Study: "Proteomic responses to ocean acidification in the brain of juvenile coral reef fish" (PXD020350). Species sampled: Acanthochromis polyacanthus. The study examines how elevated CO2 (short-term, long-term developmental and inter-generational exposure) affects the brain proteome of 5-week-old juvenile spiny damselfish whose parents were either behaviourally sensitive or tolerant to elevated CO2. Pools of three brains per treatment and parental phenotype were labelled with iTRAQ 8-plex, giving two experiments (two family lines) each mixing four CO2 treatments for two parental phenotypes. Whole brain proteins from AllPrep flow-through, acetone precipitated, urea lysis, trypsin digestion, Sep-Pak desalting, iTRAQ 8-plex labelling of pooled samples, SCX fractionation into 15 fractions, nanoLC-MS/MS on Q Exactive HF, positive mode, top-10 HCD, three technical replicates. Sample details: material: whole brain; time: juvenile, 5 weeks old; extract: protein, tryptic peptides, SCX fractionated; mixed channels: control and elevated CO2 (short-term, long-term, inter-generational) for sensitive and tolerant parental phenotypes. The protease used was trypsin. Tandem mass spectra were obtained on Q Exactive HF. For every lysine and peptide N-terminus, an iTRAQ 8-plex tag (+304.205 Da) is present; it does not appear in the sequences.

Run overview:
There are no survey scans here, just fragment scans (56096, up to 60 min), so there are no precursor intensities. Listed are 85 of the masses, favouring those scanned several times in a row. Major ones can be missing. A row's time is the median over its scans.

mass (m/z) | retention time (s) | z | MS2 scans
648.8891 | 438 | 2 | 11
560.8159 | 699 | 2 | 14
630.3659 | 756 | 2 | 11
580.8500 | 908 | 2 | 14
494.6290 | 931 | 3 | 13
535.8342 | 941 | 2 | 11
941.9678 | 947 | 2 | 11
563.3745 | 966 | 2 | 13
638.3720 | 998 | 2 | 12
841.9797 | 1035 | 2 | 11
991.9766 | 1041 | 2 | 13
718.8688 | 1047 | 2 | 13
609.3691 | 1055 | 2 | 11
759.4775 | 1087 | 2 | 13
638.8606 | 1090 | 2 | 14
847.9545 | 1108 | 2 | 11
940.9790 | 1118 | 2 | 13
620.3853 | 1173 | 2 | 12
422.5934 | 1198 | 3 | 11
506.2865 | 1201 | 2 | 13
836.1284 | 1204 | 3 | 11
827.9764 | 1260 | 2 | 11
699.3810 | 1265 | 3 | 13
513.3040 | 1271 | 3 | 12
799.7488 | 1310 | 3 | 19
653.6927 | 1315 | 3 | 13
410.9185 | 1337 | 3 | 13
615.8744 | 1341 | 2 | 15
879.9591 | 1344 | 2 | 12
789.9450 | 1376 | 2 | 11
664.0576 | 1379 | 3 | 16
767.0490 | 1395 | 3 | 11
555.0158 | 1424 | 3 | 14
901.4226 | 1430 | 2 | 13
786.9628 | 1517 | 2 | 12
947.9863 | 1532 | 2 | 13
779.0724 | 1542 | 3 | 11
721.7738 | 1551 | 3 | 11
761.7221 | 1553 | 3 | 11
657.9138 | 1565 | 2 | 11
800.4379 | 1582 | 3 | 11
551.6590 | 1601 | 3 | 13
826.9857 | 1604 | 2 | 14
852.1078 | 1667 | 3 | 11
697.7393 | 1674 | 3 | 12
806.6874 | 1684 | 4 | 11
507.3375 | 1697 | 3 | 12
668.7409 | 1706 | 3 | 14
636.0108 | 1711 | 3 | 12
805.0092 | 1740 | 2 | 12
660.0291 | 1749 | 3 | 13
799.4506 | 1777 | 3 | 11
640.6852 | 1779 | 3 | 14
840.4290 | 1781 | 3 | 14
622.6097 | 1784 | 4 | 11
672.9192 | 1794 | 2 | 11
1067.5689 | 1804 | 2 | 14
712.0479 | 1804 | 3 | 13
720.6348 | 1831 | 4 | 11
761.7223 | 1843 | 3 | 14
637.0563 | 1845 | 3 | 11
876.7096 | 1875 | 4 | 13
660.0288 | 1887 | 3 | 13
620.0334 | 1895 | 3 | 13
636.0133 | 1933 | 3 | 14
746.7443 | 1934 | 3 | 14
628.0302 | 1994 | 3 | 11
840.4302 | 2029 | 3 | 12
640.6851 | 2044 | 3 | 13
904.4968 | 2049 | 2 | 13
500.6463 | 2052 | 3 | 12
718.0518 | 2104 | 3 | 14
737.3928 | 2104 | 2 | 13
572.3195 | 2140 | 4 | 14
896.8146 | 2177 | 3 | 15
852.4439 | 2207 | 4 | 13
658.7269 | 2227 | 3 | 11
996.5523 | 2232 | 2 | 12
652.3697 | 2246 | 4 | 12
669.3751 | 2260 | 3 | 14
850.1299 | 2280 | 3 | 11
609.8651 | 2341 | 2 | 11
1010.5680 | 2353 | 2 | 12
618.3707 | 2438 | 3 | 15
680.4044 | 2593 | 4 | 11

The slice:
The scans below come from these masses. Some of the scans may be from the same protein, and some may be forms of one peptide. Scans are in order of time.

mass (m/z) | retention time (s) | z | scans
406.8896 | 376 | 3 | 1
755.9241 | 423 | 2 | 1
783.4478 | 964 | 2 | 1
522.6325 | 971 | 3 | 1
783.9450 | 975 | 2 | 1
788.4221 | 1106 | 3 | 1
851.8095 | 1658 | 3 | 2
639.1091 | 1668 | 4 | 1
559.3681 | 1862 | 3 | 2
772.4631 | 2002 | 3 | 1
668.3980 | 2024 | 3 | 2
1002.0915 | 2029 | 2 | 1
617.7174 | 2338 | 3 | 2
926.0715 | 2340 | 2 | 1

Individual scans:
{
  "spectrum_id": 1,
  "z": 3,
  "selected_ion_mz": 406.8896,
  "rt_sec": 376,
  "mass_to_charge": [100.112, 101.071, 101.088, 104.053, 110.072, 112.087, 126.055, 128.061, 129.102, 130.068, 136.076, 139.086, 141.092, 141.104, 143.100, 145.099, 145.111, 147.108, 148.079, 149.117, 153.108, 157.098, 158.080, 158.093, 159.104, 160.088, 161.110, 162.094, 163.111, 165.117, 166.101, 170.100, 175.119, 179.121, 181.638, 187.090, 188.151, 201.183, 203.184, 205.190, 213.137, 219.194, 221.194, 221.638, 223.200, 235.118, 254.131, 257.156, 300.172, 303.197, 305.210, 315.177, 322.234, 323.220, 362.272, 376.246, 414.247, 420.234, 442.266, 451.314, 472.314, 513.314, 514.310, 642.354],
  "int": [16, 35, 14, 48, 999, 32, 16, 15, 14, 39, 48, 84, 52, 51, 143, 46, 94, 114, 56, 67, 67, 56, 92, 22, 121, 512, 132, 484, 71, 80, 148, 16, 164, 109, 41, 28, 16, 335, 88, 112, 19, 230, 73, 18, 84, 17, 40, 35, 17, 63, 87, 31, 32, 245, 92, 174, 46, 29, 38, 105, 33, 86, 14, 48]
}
Assigned peaks: 104.053 (M immonium), 110.072 (H immonium), 112.087 (R-NH3 immonium), 158.093 (y1-NH3), 175.119 (y1), 257.156 (b2 2+), 305.210 (whole tag), 315.177 (y3-CH4SO), 376.246 (b1), 414.247 (y4-CH4SO), 513.314 (b2), 642.354 (b3)
Candidates: {"AHEVVGM[Oxidation]R": "90%"}
From: Glutamate receptor (A0A3Q1H3Y7)

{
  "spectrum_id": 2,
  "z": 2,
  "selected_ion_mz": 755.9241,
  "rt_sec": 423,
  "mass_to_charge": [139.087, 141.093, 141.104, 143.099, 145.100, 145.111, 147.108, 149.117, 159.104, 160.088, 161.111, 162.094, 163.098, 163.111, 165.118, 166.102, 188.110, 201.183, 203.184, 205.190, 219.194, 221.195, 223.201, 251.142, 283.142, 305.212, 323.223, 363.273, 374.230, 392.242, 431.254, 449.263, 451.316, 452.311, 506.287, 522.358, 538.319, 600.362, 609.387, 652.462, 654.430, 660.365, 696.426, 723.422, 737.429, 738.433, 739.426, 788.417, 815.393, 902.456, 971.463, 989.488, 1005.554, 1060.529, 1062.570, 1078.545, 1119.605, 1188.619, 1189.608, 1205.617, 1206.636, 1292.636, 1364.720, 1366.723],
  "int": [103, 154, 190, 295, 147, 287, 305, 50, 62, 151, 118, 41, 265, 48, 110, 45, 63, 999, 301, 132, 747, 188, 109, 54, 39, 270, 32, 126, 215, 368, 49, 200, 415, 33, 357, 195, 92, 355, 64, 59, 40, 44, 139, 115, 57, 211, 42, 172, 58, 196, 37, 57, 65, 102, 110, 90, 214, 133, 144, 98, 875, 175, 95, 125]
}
Assigned peaks: 305.212 (whole tag), 392.242 (b1), 431.254 (b2-H2O), 449.263 (b2), 451.316 (y1), 506.287 (b3), 522.358 (y2), 609.387 (y3), 660.365 (b5), 723.422 (y4), 788.417 (b6), 902.456 (b7), 971.463 (b8-H2O), 989.488 (b8), 1005.554 (y7), 1060.529 (b9), 1062.570 (y8), 1119.605 (y9)
Candidates: {"SGGPGQNSAK": "99%"}
From: ADP-ribosylation factor GTPase-activating protein 1 (A0A3Q1GQL6)

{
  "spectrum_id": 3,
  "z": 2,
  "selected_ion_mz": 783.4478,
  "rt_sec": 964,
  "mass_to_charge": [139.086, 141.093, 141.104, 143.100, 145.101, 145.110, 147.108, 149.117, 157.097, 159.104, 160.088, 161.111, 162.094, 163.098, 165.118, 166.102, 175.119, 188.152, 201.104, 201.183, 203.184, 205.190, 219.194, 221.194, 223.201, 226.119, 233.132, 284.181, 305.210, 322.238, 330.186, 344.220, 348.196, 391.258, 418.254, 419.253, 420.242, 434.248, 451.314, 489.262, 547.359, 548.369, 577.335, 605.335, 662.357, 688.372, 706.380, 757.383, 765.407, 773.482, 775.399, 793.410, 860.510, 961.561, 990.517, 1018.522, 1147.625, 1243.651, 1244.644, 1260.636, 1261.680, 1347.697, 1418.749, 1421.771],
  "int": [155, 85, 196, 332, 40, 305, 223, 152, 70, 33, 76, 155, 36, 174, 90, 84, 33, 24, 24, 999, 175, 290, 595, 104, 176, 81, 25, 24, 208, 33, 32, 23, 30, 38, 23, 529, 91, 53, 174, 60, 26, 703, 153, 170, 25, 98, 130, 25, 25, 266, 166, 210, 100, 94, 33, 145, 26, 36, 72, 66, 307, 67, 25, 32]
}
Assigned peaks: 305.210 (whole tag), 391.258 (a1), 419.253 (b1), 451.314 (y1), 548.369 (y2), 577.335 (a2), 605.335 (b2), 688.372 (b3-H2O), 706.380 (b3), 773.482 (y4), 775.399 (b4-H2O), 793.410 (b4), 860.510 (y5), 961.561 (y6), 1018.522 (b6), 1147.625 (y7)
Candidates: {"NWTSPQPK": "99%"}
From: ADP-ribosylation factor GTPase-activating protein 1 (A0A3Q1GQL6)

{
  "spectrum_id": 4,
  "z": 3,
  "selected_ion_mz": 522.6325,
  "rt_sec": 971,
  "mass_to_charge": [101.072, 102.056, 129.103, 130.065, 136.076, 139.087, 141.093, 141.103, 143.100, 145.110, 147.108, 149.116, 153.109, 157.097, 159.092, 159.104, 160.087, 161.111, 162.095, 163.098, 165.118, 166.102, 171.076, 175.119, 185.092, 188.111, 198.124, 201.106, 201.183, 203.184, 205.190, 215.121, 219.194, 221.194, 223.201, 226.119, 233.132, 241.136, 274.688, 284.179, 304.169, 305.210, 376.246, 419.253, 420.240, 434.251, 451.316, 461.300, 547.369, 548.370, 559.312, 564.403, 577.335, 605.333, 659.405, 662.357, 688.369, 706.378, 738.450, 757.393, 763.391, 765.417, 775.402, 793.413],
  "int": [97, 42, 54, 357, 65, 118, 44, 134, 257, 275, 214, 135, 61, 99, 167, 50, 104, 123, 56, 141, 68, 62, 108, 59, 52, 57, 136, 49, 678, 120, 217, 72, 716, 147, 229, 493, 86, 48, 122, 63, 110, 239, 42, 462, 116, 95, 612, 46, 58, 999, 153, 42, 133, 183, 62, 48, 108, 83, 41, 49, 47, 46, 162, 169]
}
Same neutral mass as scan 3, in a different charge state and at about the same time. Recurring here: scan 3's b1, b2, b3, b4, y1 and y2.
Assigned peaks: 101.072 (Q immonium), 159.092 (W immonium), 274.688 (y2 2+), 305.210 (whole tag), 419.253 (b1), 451.316 (y1), 548.370 (y2), 577.335 (a2), 605.333 (b2), 659.405 (y3-NH3), 688.369 (b3-H2O), 706.378 (b3), 765.417 (a4), 775.402 (b4-H2O), 793.413 (b4)
Candidates: {"NWTSPQPK": "99%"}
From: ADP-ribosylation factor GTPase-activating protein 1 (A0A3Q1GQL6)

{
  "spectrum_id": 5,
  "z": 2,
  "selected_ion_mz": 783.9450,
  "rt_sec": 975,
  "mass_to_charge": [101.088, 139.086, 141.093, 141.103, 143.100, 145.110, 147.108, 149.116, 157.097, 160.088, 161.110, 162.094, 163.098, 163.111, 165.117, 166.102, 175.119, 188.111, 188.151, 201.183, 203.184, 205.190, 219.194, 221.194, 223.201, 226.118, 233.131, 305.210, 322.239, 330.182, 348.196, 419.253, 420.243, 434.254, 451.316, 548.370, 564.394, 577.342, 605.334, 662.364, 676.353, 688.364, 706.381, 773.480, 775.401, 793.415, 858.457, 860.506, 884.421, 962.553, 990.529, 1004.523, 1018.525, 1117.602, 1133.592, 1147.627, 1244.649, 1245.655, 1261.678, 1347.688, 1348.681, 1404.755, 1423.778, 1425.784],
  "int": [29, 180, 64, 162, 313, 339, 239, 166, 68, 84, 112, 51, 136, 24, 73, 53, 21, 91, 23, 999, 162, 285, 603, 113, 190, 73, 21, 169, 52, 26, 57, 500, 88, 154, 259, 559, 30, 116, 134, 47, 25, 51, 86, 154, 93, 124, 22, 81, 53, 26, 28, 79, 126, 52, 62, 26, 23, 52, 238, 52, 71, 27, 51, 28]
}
Assigned peaks: 305.210 (whole tag), 419.253 (b1), 451.316 (y1), 548.370 (y2), 577.342 (a2), 605.334 (b2), 688.364 (b3-H2O), 706.381 (b3), 773.480 (y4), 775.401 (b4-H2O), 793.415 (b4), 860.506 (y5), 990.529 (a6), 1018.525 (b6)
Candidates: {"NWTSPQPK selected as M+1": "99%"}
From: ADP-ribosylation factor GTPase-activating protein 1 (A0A3Q1GQL6)

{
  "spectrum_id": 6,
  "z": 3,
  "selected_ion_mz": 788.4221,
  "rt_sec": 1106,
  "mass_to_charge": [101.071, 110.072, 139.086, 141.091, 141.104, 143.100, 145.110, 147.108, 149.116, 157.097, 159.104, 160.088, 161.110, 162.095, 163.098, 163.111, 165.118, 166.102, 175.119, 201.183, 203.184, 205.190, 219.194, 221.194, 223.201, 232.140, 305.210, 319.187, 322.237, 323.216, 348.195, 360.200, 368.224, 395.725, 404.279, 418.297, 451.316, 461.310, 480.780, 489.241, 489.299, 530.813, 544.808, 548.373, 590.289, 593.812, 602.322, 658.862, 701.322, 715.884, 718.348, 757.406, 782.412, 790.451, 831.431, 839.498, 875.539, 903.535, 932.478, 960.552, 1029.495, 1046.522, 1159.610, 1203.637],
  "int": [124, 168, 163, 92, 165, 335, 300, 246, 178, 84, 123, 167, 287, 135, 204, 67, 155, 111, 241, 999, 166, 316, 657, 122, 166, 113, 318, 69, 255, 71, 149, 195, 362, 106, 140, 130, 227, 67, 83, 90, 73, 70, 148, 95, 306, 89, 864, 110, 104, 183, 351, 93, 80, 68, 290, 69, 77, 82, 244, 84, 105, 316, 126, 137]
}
Assigned peaks: 101.071 (Q immonium), 175.119 (y1), 232.140 (y2), 305.210 (whole tag), 360.200 (y3), 395.725 (b5 2+), 461.310 (b1), 480.780 (b7 2+), 489.241 (y4), 544.808 (b8 2+), 590.289 (y5), 593.812 (b9-NH3 2+), 602.322 (b9 2+), 658.862 (b10 2+), 701.322 (y6-NH3), 715.884 (b11 2+), 718.348 (y6), 757.406 (b12-H2O 2+), 782.412 (precursor-NH3 3+), 790.451 (b5), 831.431 (y7), 875.539 (a6), 903.535 (b6), 932.478 (y8), 960.552 (b7), 1029.495 (y9-NH3), 1046.522 (y9), 1159.610 (y10), 1203.637 (b9)
Candidates: {"RGQGSLGQDLNTLQTEQGR selected as M+1": "99%"}
From: Fibrinogen C domain containing 1b (A0A3Q1E9W6)

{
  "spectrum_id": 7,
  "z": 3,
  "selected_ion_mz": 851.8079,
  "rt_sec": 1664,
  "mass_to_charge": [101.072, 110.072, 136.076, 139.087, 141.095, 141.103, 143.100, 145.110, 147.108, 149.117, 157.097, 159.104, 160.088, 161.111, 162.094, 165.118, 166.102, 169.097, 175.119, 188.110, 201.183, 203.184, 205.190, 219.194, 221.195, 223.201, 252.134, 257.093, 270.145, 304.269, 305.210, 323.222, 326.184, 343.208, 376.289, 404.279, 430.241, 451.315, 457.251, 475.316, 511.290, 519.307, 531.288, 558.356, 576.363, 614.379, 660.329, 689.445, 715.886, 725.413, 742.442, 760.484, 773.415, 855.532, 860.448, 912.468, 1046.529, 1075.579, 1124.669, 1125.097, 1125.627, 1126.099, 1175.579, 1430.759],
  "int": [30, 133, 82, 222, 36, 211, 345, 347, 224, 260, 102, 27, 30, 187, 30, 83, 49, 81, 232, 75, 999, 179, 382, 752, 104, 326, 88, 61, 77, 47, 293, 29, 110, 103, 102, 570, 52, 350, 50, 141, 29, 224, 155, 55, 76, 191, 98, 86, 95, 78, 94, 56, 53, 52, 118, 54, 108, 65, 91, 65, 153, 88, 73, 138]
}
Assigned peaks: 175.119 (y1), 305.210 (whole tag), 326.184 (y3-NH3), 343.208 (y3), 376.289 (a1), 404.279 (b1), 430.241 (y4), 475.316 (b2), 531.288 (y5), 558.356 (b3-H2O), 576.363 (b3), 660.329 (y6), 689.445 (b4), 760.484 (b5), 773.415 (y7), 860.448 (y8), 1046.529 (y9), 1075.579 (y17 2+), 1175.579 (y10)
Candidates: {"VATLAEGKEWSIETSPAR": "99%"}
From: ADP-ribosylation factor GTPase-activating protein 1 (A0A3Q1GQL6)

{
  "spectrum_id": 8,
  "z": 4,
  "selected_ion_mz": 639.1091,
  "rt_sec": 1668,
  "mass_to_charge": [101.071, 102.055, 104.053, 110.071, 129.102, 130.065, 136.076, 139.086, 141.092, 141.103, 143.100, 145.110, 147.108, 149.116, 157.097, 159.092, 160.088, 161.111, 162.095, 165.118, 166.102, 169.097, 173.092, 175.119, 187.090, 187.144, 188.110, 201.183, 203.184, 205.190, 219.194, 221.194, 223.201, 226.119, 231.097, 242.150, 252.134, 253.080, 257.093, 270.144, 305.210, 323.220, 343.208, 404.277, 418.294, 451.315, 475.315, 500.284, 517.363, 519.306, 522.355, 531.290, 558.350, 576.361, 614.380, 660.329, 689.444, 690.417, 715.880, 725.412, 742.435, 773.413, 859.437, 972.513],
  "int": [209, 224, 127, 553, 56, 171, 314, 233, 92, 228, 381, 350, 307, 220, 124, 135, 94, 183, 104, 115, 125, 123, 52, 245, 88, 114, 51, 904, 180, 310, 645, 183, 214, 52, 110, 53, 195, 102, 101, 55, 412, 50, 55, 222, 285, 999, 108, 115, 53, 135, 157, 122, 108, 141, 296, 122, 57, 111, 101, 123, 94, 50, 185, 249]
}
The same neutral mass as scan 7, in a different charge state and at about the same time. Shared peaks include scan 7's b2, b3, b4, y1, y3, y5, y6 and y7.
Assigned peaks: 102.055 (E immonium), 159.092 (W immonium), 175.119 (y1), 305.210 (whole tag), 343.208 (y3), 404.277 (b1), 475.315 (b2), 531.290 (y5), 558.350 (b3-H2O), 576.361 (b3), 660.329 (y6), 689.444 (b4), 773.413 (y7)
Candidates: {"VATLAEGKEWSIETSPAR": "90%"}
From: ADP-ribosylation factor GTPase-activating protein 1 (A0A3Q1GQL6)

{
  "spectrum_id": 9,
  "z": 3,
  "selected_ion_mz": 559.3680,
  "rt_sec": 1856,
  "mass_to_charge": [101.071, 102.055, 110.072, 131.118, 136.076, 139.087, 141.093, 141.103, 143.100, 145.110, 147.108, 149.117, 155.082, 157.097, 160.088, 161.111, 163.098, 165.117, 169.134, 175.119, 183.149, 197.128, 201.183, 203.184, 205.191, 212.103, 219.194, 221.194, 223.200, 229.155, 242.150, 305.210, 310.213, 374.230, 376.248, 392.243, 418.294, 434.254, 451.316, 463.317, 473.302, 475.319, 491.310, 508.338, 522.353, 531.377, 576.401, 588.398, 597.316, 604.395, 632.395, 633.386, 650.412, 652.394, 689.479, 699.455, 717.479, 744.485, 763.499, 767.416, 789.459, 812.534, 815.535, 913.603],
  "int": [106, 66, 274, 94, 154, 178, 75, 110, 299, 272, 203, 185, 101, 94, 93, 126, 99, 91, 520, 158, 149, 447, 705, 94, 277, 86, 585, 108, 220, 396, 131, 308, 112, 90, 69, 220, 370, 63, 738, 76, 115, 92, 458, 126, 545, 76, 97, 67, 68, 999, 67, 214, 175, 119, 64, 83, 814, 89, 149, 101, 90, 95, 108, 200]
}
Assigned peaks: 101.071 (Q immonium), 305.210 (whole tag), 310.213 (LPV internal), 392.243 (b1), 451.316 (y1), 463.317 (a2), 473.302 (b2-H2O), 491.310 (b2), 522.353 (y2), 576.401 (a3), 604.395 (b3), 633.386 (y3-NH3), 650.412 (y3), 717.479 (b4), 763.499 (y4), 913.603 (b6)
Candidates: {"SVLLPVLQAK": "99%"}
From: PDS5 cohesin associated factor B (A0A3Q1F844)

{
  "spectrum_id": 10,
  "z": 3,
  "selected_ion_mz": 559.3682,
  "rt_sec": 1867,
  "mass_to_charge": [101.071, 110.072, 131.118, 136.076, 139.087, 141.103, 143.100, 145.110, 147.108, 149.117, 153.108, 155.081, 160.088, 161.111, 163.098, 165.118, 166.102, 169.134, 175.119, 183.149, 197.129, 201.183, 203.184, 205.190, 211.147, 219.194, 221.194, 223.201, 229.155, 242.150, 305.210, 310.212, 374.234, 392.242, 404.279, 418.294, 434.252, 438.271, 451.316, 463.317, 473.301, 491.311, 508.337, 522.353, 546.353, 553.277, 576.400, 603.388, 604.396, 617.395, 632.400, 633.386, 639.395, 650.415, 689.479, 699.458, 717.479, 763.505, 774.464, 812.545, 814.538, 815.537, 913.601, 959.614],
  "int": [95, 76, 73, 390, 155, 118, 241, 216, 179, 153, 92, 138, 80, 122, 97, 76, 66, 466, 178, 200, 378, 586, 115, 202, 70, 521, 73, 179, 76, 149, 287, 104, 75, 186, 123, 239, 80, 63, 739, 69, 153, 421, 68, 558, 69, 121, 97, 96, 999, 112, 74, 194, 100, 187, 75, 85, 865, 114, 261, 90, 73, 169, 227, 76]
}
Same precursor as scan 9 and at about the same time. Shared peaks include that scan's b2, b3, b4, b6, y1, y2, y3 and y4.
Assigned peaks: 101.071 (Q immonium), 305.210 (whole tag), 310.212 (LPV internal), 392.242 (b1), 438.271 (PVLQ internal), 451.316 (y1), 463.317 (a2), 473.301 (b2-H2O), 491.311 (b2), 522.353 (y2), 576.400 (a3), 604.396 (b3), 632.400 (y3-H2O), 633.386 (y3-NH3), 650.415 (y3), 689.479 (a4), 717.479 (b4), 763.505 (y4), 814.538 (b5), 913.601 (b6), 959.614 (y6)
Candidates: {"SVLLPVLQAK": "99%"}
From: PDS5 cohesin associated factor B (A0A3Q1F844)

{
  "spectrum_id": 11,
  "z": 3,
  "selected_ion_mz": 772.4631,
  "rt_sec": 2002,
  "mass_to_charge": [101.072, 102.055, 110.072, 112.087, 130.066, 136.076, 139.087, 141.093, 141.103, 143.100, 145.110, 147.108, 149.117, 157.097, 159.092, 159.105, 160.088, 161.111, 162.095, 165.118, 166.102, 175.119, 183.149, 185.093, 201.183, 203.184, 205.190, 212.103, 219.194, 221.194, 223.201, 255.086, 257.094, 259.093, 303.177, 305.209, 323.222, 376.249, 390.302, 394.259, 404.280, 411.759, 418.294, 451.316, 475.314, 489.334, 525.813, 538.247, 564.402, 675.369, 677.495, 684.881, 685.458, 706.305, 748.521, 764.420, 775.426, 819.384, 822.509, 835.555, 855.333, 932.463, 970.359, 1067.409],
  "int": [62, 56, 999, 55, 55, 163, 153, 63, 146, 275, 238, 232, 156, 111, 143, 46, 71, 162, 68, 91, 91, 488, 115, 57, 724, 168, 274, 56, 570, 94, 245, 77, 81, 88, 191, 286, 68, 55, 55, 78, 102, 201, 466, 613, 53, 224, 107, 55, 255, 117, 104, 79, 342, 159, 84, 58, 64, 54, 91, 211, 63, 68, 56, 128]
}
Assigned peaks: 102.055 (E immonium), 110.072 (H immonium), 305.209 (whole tag), 390.302 (a1), 411.759 (b5 2+), 418.294 (b1), 451.316 (y1), 489.334 (b2), 525.813 (b7 2+), 564.402 (y2), 675.369 (b10-H2O 2+), 677.495 (y3), 685.458 (b4), 748.521 (y4), 775.426 (b12-H2O 2+), 822.509 (b5), 835.555 (y5)
Candidates: {"IAPVHIDTESISALIK": "99%"}
From: PDS5 cohesin associated factor B (A0A3Q1F844)

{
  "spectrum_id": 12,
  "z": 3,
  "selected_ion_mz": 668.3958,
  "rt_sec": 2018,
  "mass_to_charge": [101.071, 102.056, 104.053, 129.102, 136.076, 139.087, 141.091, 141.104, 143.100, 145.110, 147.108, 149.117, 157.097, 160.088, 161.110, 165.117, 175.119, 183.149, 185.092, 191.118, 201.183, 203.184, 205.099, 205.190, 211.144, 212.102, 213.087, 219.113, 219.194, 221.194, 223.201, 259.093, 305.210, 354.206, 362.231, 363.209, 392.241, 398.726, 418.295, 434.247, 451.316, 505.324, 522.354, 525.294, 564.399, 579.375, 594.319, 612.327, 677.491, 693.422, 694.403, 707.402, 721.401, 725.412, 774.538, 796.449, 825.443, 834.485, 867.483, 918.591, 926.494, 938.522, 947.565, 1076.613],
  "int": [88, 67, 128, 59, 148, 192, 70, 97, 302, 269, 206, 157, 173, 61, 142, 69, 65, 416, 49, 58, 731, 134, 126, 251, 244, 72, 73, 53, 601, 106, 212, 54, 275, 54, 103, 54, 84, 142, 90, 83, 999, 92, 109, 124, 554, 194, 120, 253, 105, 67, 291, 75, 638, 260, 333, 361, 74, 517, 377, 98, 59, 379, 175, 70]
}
Assigned peaks: 136.076 (Y immonium), 305.210 (whole tag), 362.231 (b1), 451.316 (y1), 525.294 (b2), 564.399 (y2), 594.319 (b3-H2O), 612.327 (b3), 677.491 (y3), 707.402 (b4-H2O), 725.412 (b4), 774.538 (y4), 796.449 (b5), 867.483 (b6), 918.591 (y6), 938.522 (b7)
Candidates: {"GYSIAAAFGSPIIK": "99%"}
From: Glutamate receptor (A0A3Q1H3Y7)

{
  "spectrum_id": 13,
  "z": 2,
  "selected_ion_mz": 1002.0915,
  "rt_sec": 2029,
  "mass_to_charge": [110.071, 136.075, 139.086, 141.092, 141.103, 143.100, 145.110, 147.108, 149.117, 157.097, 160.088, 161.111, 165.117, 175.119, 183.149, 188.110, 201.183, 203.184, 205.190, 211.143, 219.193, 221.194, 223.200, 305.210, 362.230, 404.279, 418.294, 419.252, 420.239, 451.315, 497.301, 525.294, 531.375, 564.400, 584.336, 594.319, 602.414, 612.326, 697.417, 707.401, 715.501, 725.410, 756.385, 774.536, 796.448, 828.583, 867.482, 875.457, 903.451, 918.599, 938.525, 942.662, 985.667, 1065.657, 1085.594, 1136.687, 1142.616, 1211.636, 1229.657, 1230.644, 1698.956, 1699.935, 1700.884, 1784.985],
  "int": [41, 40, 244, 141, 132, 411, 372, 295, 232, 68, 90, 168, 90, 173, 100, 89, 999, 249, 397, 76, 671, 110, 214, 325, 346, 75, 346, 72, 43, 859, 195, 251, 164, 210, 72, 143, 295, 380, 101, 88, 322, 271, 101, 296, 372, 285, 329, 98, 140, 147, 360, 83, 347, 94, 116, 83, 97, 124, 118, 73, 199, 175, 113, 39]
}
Same neutral mass as scan 12, in a different charge state and at about the same time. Recurring here: that scan's b4, b5, b6, b7, y1, y2, y4 and y6.
Assigned peaks: 136.075 (Y immonium), 305.210 (whole tag), 362.230 (b1), 451.315 (y1), 497.301 (a2), 525.294 (b2), 564.400 (y2), 584.336 (a3), 594.319 (b3-H2O), 612.326 (b3), 697.417 (a4), 707.401 (b4-H2O), 725.410 (b4), 774.536 (y4), 796.448 (b5), 867.482 (b6), 918.599 (y6), 938.525 (b7), 1065.657 (y7), 1085.594 (b8), 1136.687 (y8), 1142.616 (b9), 1211.636 (b10-H2O), 1229.657 (b10)
Candidates: {"GYSIAAAFGSPIIK": "99%"}
From: Glutamate receptor (A0A3Q1H3Y7)

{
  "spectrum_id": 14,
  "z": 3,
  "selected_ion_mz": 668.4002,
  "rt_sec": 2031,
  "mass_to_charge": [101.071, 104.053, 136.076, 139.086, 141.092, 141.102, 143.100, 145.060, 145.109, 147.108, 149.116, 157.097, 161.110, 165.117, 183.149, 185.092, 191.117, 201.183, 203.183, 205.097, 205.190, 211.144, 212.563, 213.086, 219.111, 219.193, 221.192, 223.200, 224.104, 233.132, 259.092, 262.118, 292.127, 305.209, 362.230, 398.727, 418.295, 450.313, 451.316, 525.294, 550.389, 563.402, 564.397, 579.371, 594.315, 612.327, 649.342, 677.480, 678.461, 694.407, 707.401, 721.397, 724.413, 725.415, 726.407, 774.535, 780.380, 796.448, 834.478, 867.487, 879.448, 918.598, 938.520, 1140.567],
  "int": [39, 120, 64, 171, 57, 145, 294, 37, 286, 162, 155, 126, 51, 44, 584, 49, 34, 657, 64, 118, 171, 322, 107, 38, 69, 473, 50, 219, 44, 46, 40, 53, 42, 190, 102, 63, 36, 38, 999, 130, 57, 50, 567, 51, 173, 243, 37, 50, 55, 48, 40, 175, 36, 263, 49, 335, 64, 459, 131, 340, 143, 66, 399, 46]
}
Same neutral mass as scan 13, at another charge and at about the same time. Shared peaks include scan 13's b4, b5, b6, b7, y1, y2, y4 and y6.
Assigned peaks: 136.076 (Y immonium), 145.060 (GS internal), 157.097 (SP-CO internal), 183.149 (PI-CO internal), 185.092 (SP internal), 191.117 (AF-CO internal), 205.097 (FG internal), 211.144 (PI internal), 219.111 (AF internal), 292.127 (FGS internal), 305.209 (whole tag), 362.230 (b1), 451.316 (y1), 525.294 (b2), 564.397 (y2), 594.315 (b3-H2O), 612.327 (b3), 677.480 (y3), 707.401 (b4-H2O), 725.415 (b4), 774.535 (y4), 796.448 (b5), 867.487 (b6), 918.598 (y6), 938.520 (b7)
Candidates: {"GYSIAAAFGSPIIK": "99%"}
From: Glutamate receptor (A0A3Q1H3Y7)
Looks chimeric with: DASAMVFNLAGAVK (3+, m/z 668.04): 649.342 (b4), 780.380 (b5), 879.448 (b6), 1140.567 (b8)

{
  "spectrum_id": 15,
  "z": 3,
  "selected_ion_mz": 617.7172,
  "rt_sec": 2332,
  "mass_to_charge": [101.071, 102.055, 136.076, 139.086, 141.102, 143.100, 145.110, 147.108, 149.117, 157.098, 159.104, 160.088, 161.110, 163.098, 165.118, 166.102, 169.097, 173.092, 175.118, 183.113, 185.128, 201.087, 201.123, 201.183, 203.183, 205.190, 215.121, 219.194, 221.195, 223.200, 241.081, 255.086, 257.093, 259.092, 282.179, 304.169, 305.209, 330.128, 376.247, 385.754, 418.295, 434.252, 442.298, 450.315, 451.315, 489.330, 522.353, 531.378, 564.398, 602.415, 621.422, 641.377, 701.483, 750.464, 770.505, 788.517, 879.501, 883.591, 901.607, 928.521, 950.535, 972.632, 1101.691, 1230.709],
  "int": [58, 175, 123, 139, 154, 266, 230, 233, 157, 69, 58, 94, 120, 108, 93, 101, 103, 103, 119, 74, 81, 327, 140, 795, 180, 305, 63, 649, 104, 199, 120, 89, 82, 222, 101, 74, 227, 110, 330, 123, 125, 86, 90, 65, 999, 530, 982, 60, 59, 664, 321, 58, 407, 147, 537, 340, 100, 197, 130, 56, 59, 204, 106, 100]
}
Assigned peaks: 102.055 (E immonium), 173.092 (AE-CO internal), 183.113 (SL-H2O internal), 185.128 (LA internal), 201.087 (AE internal), 201.123 (SL internal), 241.081 (EE-H2O internal), 259.092 (EE internal), 305.209 (whole tag), 330.128 (AEE internal), 376.247 (b1), 451.315 (y1), 489.330 (b2), 522.353 (y2), 602.415 (b3), 621.422 (y3), 701.483 (b4), 750.464 (y4), 770.505 (b5-H2O), 788.517 (b5), 879.501 (y5), 883.591 (b6-H2O), 901.607 (b6), 950.535 (y6), 972.632 (b7), 1101.691 (b8), 1230.709 (b9)
Candidates: {"ALLVSLAEEVAK": "99%"}
From: Fibrinogen C domain containing 1b (A0A3Q1E9W6)

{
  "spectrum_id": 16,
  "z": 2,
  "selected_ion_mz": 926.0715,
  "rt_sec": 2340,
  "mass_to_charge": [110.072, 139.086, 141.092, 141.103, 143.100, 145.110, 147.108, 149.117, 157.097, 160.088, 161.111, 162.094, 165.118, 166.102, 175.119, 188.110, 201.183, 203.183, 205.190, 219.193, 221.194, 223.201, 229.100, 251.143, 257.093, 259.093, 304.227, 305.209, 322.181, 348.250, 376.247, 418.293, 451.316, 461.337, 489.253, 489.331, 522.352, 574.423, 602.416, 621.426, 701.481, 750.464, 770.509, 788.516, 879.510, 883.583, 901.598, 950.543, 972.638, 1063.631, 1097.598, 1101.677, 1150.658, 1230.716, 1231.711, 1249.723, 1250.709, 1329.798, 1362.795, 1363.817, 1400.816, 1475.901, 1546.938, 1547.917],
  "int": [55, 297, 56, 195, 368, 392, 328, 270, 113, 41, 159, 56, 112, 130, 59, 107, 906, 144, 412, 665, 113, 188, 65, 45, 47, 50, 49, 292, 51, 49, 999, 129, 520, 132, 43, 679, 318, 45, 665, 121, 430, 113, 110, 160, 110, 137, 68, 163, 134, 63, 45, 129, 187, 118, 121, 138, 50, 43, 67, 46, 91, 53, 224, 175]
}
The same neutral mass as scan 15, in a different charge state and at about the same time. Recurring here: scan 15's b8, b9, y1, y2, y3, y4, y5 and y6.
Assigned peaks: 259.093 (EE internal), 305.209 (whole tag), 348.250 (a1), 376.247 (b1), 451.316 (y1), 461.337 (a2), 489.331 (b2), 522.352 (y2), 574.423 (a3), 602.416 (b3), 621.426 (y3), 701.481 (b4), 750.464 (y4), 770.509 (b5-H2O), 788.516 (b5), 879.510 (y5), 883.583 (b6-H2O), 901.598 (b6), 950.543 (y6), 972.638 (b7), 1063.631 (y7), 1101.677 (b8), 1150.658 (y8), 1230.716 (b9), 1231.711 (y9-H2O), 1249.723 (y9), 1329.798 (b10), 1362.795 (y10), 1400.816 (b11), 1475.901 (y11)
Candidates: {"ALLVSLAEEVAK": "99%"}
From: Fibrinogen C domain containing 1b (A0A3Q1E9W6)

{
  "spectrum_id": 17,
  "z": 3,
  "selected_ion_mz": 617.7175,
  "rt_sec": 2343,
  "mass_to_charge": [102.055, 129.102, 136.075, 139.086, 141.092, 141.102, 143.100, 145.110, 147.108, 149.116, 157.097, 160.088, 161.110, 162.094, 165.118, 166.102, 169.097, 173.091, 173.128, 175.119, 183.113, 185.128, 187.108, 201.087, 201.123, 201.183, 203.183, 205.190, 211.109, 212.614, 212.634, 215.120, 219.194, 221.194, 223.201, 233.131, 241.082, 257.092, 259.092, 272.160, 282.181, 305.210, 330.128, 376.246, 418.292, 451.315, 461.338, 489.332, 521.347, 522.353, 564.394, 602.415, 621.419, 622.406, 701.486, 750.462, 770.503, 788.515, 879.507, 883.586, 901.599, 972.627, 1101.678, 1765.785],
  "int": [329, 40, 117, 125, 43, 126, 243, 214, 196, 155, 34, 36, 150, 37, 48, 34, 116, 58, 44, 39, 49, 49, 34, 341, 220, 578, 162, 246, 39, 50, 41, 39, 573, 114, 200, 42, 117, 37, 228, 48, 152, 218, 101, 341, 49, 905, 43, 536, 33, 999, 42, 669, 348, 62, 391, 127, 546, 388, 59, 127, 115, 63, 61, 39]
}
Same precursor as scan 15 and at about the same time. Shared peaks include scan 15's b6, b7, b8, y1, y2, y3, y4 and y5.
Assigned peaks: 102.055 (E immonium), 169.097 (VS-H2O internal), 173.091 (AE-CO internal), 173.128 (SL-CO internal), 183.113 (SL-H2O internal), 185.128 (LA internal), 187.108 (VS internal), 201.087 (AE internal), 201.123 (SL internal), 241.082 (EE-H2O internal), 259.092 (EE internal), 272.160 (SLA internal), 305.210 (whole tag), 330.128 (AEE internal), 376.246 (b1), 451.315 (y1), 461.338 (a2), 489.332 (b2), 522.353 (y2), 602.415 (b3), 621.419 (y3), 701.486 (b4), 750.462 (y4), 770.503 (b5-H2O), 788.515 (b5), 879.507 (y5), 883.586 (b6-H2O), 901.599 (b6), 972.627 (b7), 1101.678 (b8)
Candidates: {"ALLVSLAEEVAK": "99%"}
From: Fibrinogen C domain containing 1b (A0A3Q1E9W6)

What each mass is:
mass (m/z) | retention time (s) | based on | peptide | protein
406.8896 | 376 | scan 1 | AHEVVGM[Oxidation]R | Glutamate receptor (A0A3Q1H3Y7)
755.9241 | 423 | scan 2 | SGGPGQNSAK | ADP-ribosylation factor GTPase-activating protein 1 (A0A3Q1GQL6)
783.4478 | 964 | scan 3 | NWTSPQPK | ADP-ribosylation factor GTPase-activating protein 1 (A0A3Q1GQL6)
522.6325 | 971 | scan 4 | NWTSPQPK | ADP-ribosylation factor GTPase-activating protein 1 (A0A3Q1GQL6)
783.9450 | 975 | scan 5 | NWTSPQPK selected as M+1 | ADP-ribosylation factor GTPase-activating protein 1 (A0A3Q1GQL6)
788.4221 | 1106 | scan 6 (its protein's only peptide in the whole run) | RGQGSLGQDLNTLQTEQGR selected as M+1 | Fibrinogen C domain containing 1b (A0A3Q1E9W6) (rests on one peptide)
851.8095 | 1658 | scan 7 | VATLAEGKEWSIETSPAR | ADP-ribosylation factor GTPase-activating protein 1 (A0A3Q1GQL6)
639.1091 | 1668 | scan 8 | VATLAEGKEWSIETSPAR | ADP-ribosylation factor GTPase-activating protein 1 (A0A3Q1GQL6)
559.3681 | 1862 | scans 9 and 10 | SVLLPVLQAK | PDS5 cohesin associated factor B (A0A3Q1F844)
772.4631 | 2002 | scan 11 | IAPVHIDTESISALIK | PDS5 cohesin associated factor B (A0A3Q1F844)
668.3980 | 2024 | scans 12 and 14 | GYSIAAAFGSPIIK | Glutamate receptor (A0A3Q1H3Y7)
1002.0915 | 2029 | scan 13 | GYSIAAAFGSPIIK | Glutamate receptor (A0A3Q1H3Y7)
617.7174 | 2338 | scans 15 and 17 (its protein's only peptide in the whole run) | ALLVSLAEEVAK | Fibrinogen C domain containing 1b (A0A3Q1E9W6) (rests on one peptide)
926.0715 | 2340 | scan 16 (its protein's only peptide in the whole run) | ALLVSLAEEVAK | Fibrinogen C domain containing 1b (A0A3Q1E9W6) (rests on one peptide)

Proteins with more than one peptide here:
- Scans 1, 12, 13 and 14: 2 peptides of Glutamate receptor (A0A3Q1H3Y7). These scans cover residues 330-351 of its 461 residues.
- Scans 2, 3, 4, 5, 7 and 8: 3 peptides of ADP-ribosylation factor GTPase-activating protein 1 (A0A3Q1GQL6). These scans cover residues 115-140 and 149-158 of its 415 residues.
- Scans 6, 15, 16 and 17: 2 peptides of Fibrinogen C domain containing 1b (A0A3Q1E9W6). These scans cover residues 141-152 and 169-187 of its 469 residues.
- Scans 9, 10 and 11: 2 peptides of PDS5 cohesin associated factor B (A0A3Q1F844). These scans cover residues 608-623 and 708-717 of its 1406 residues.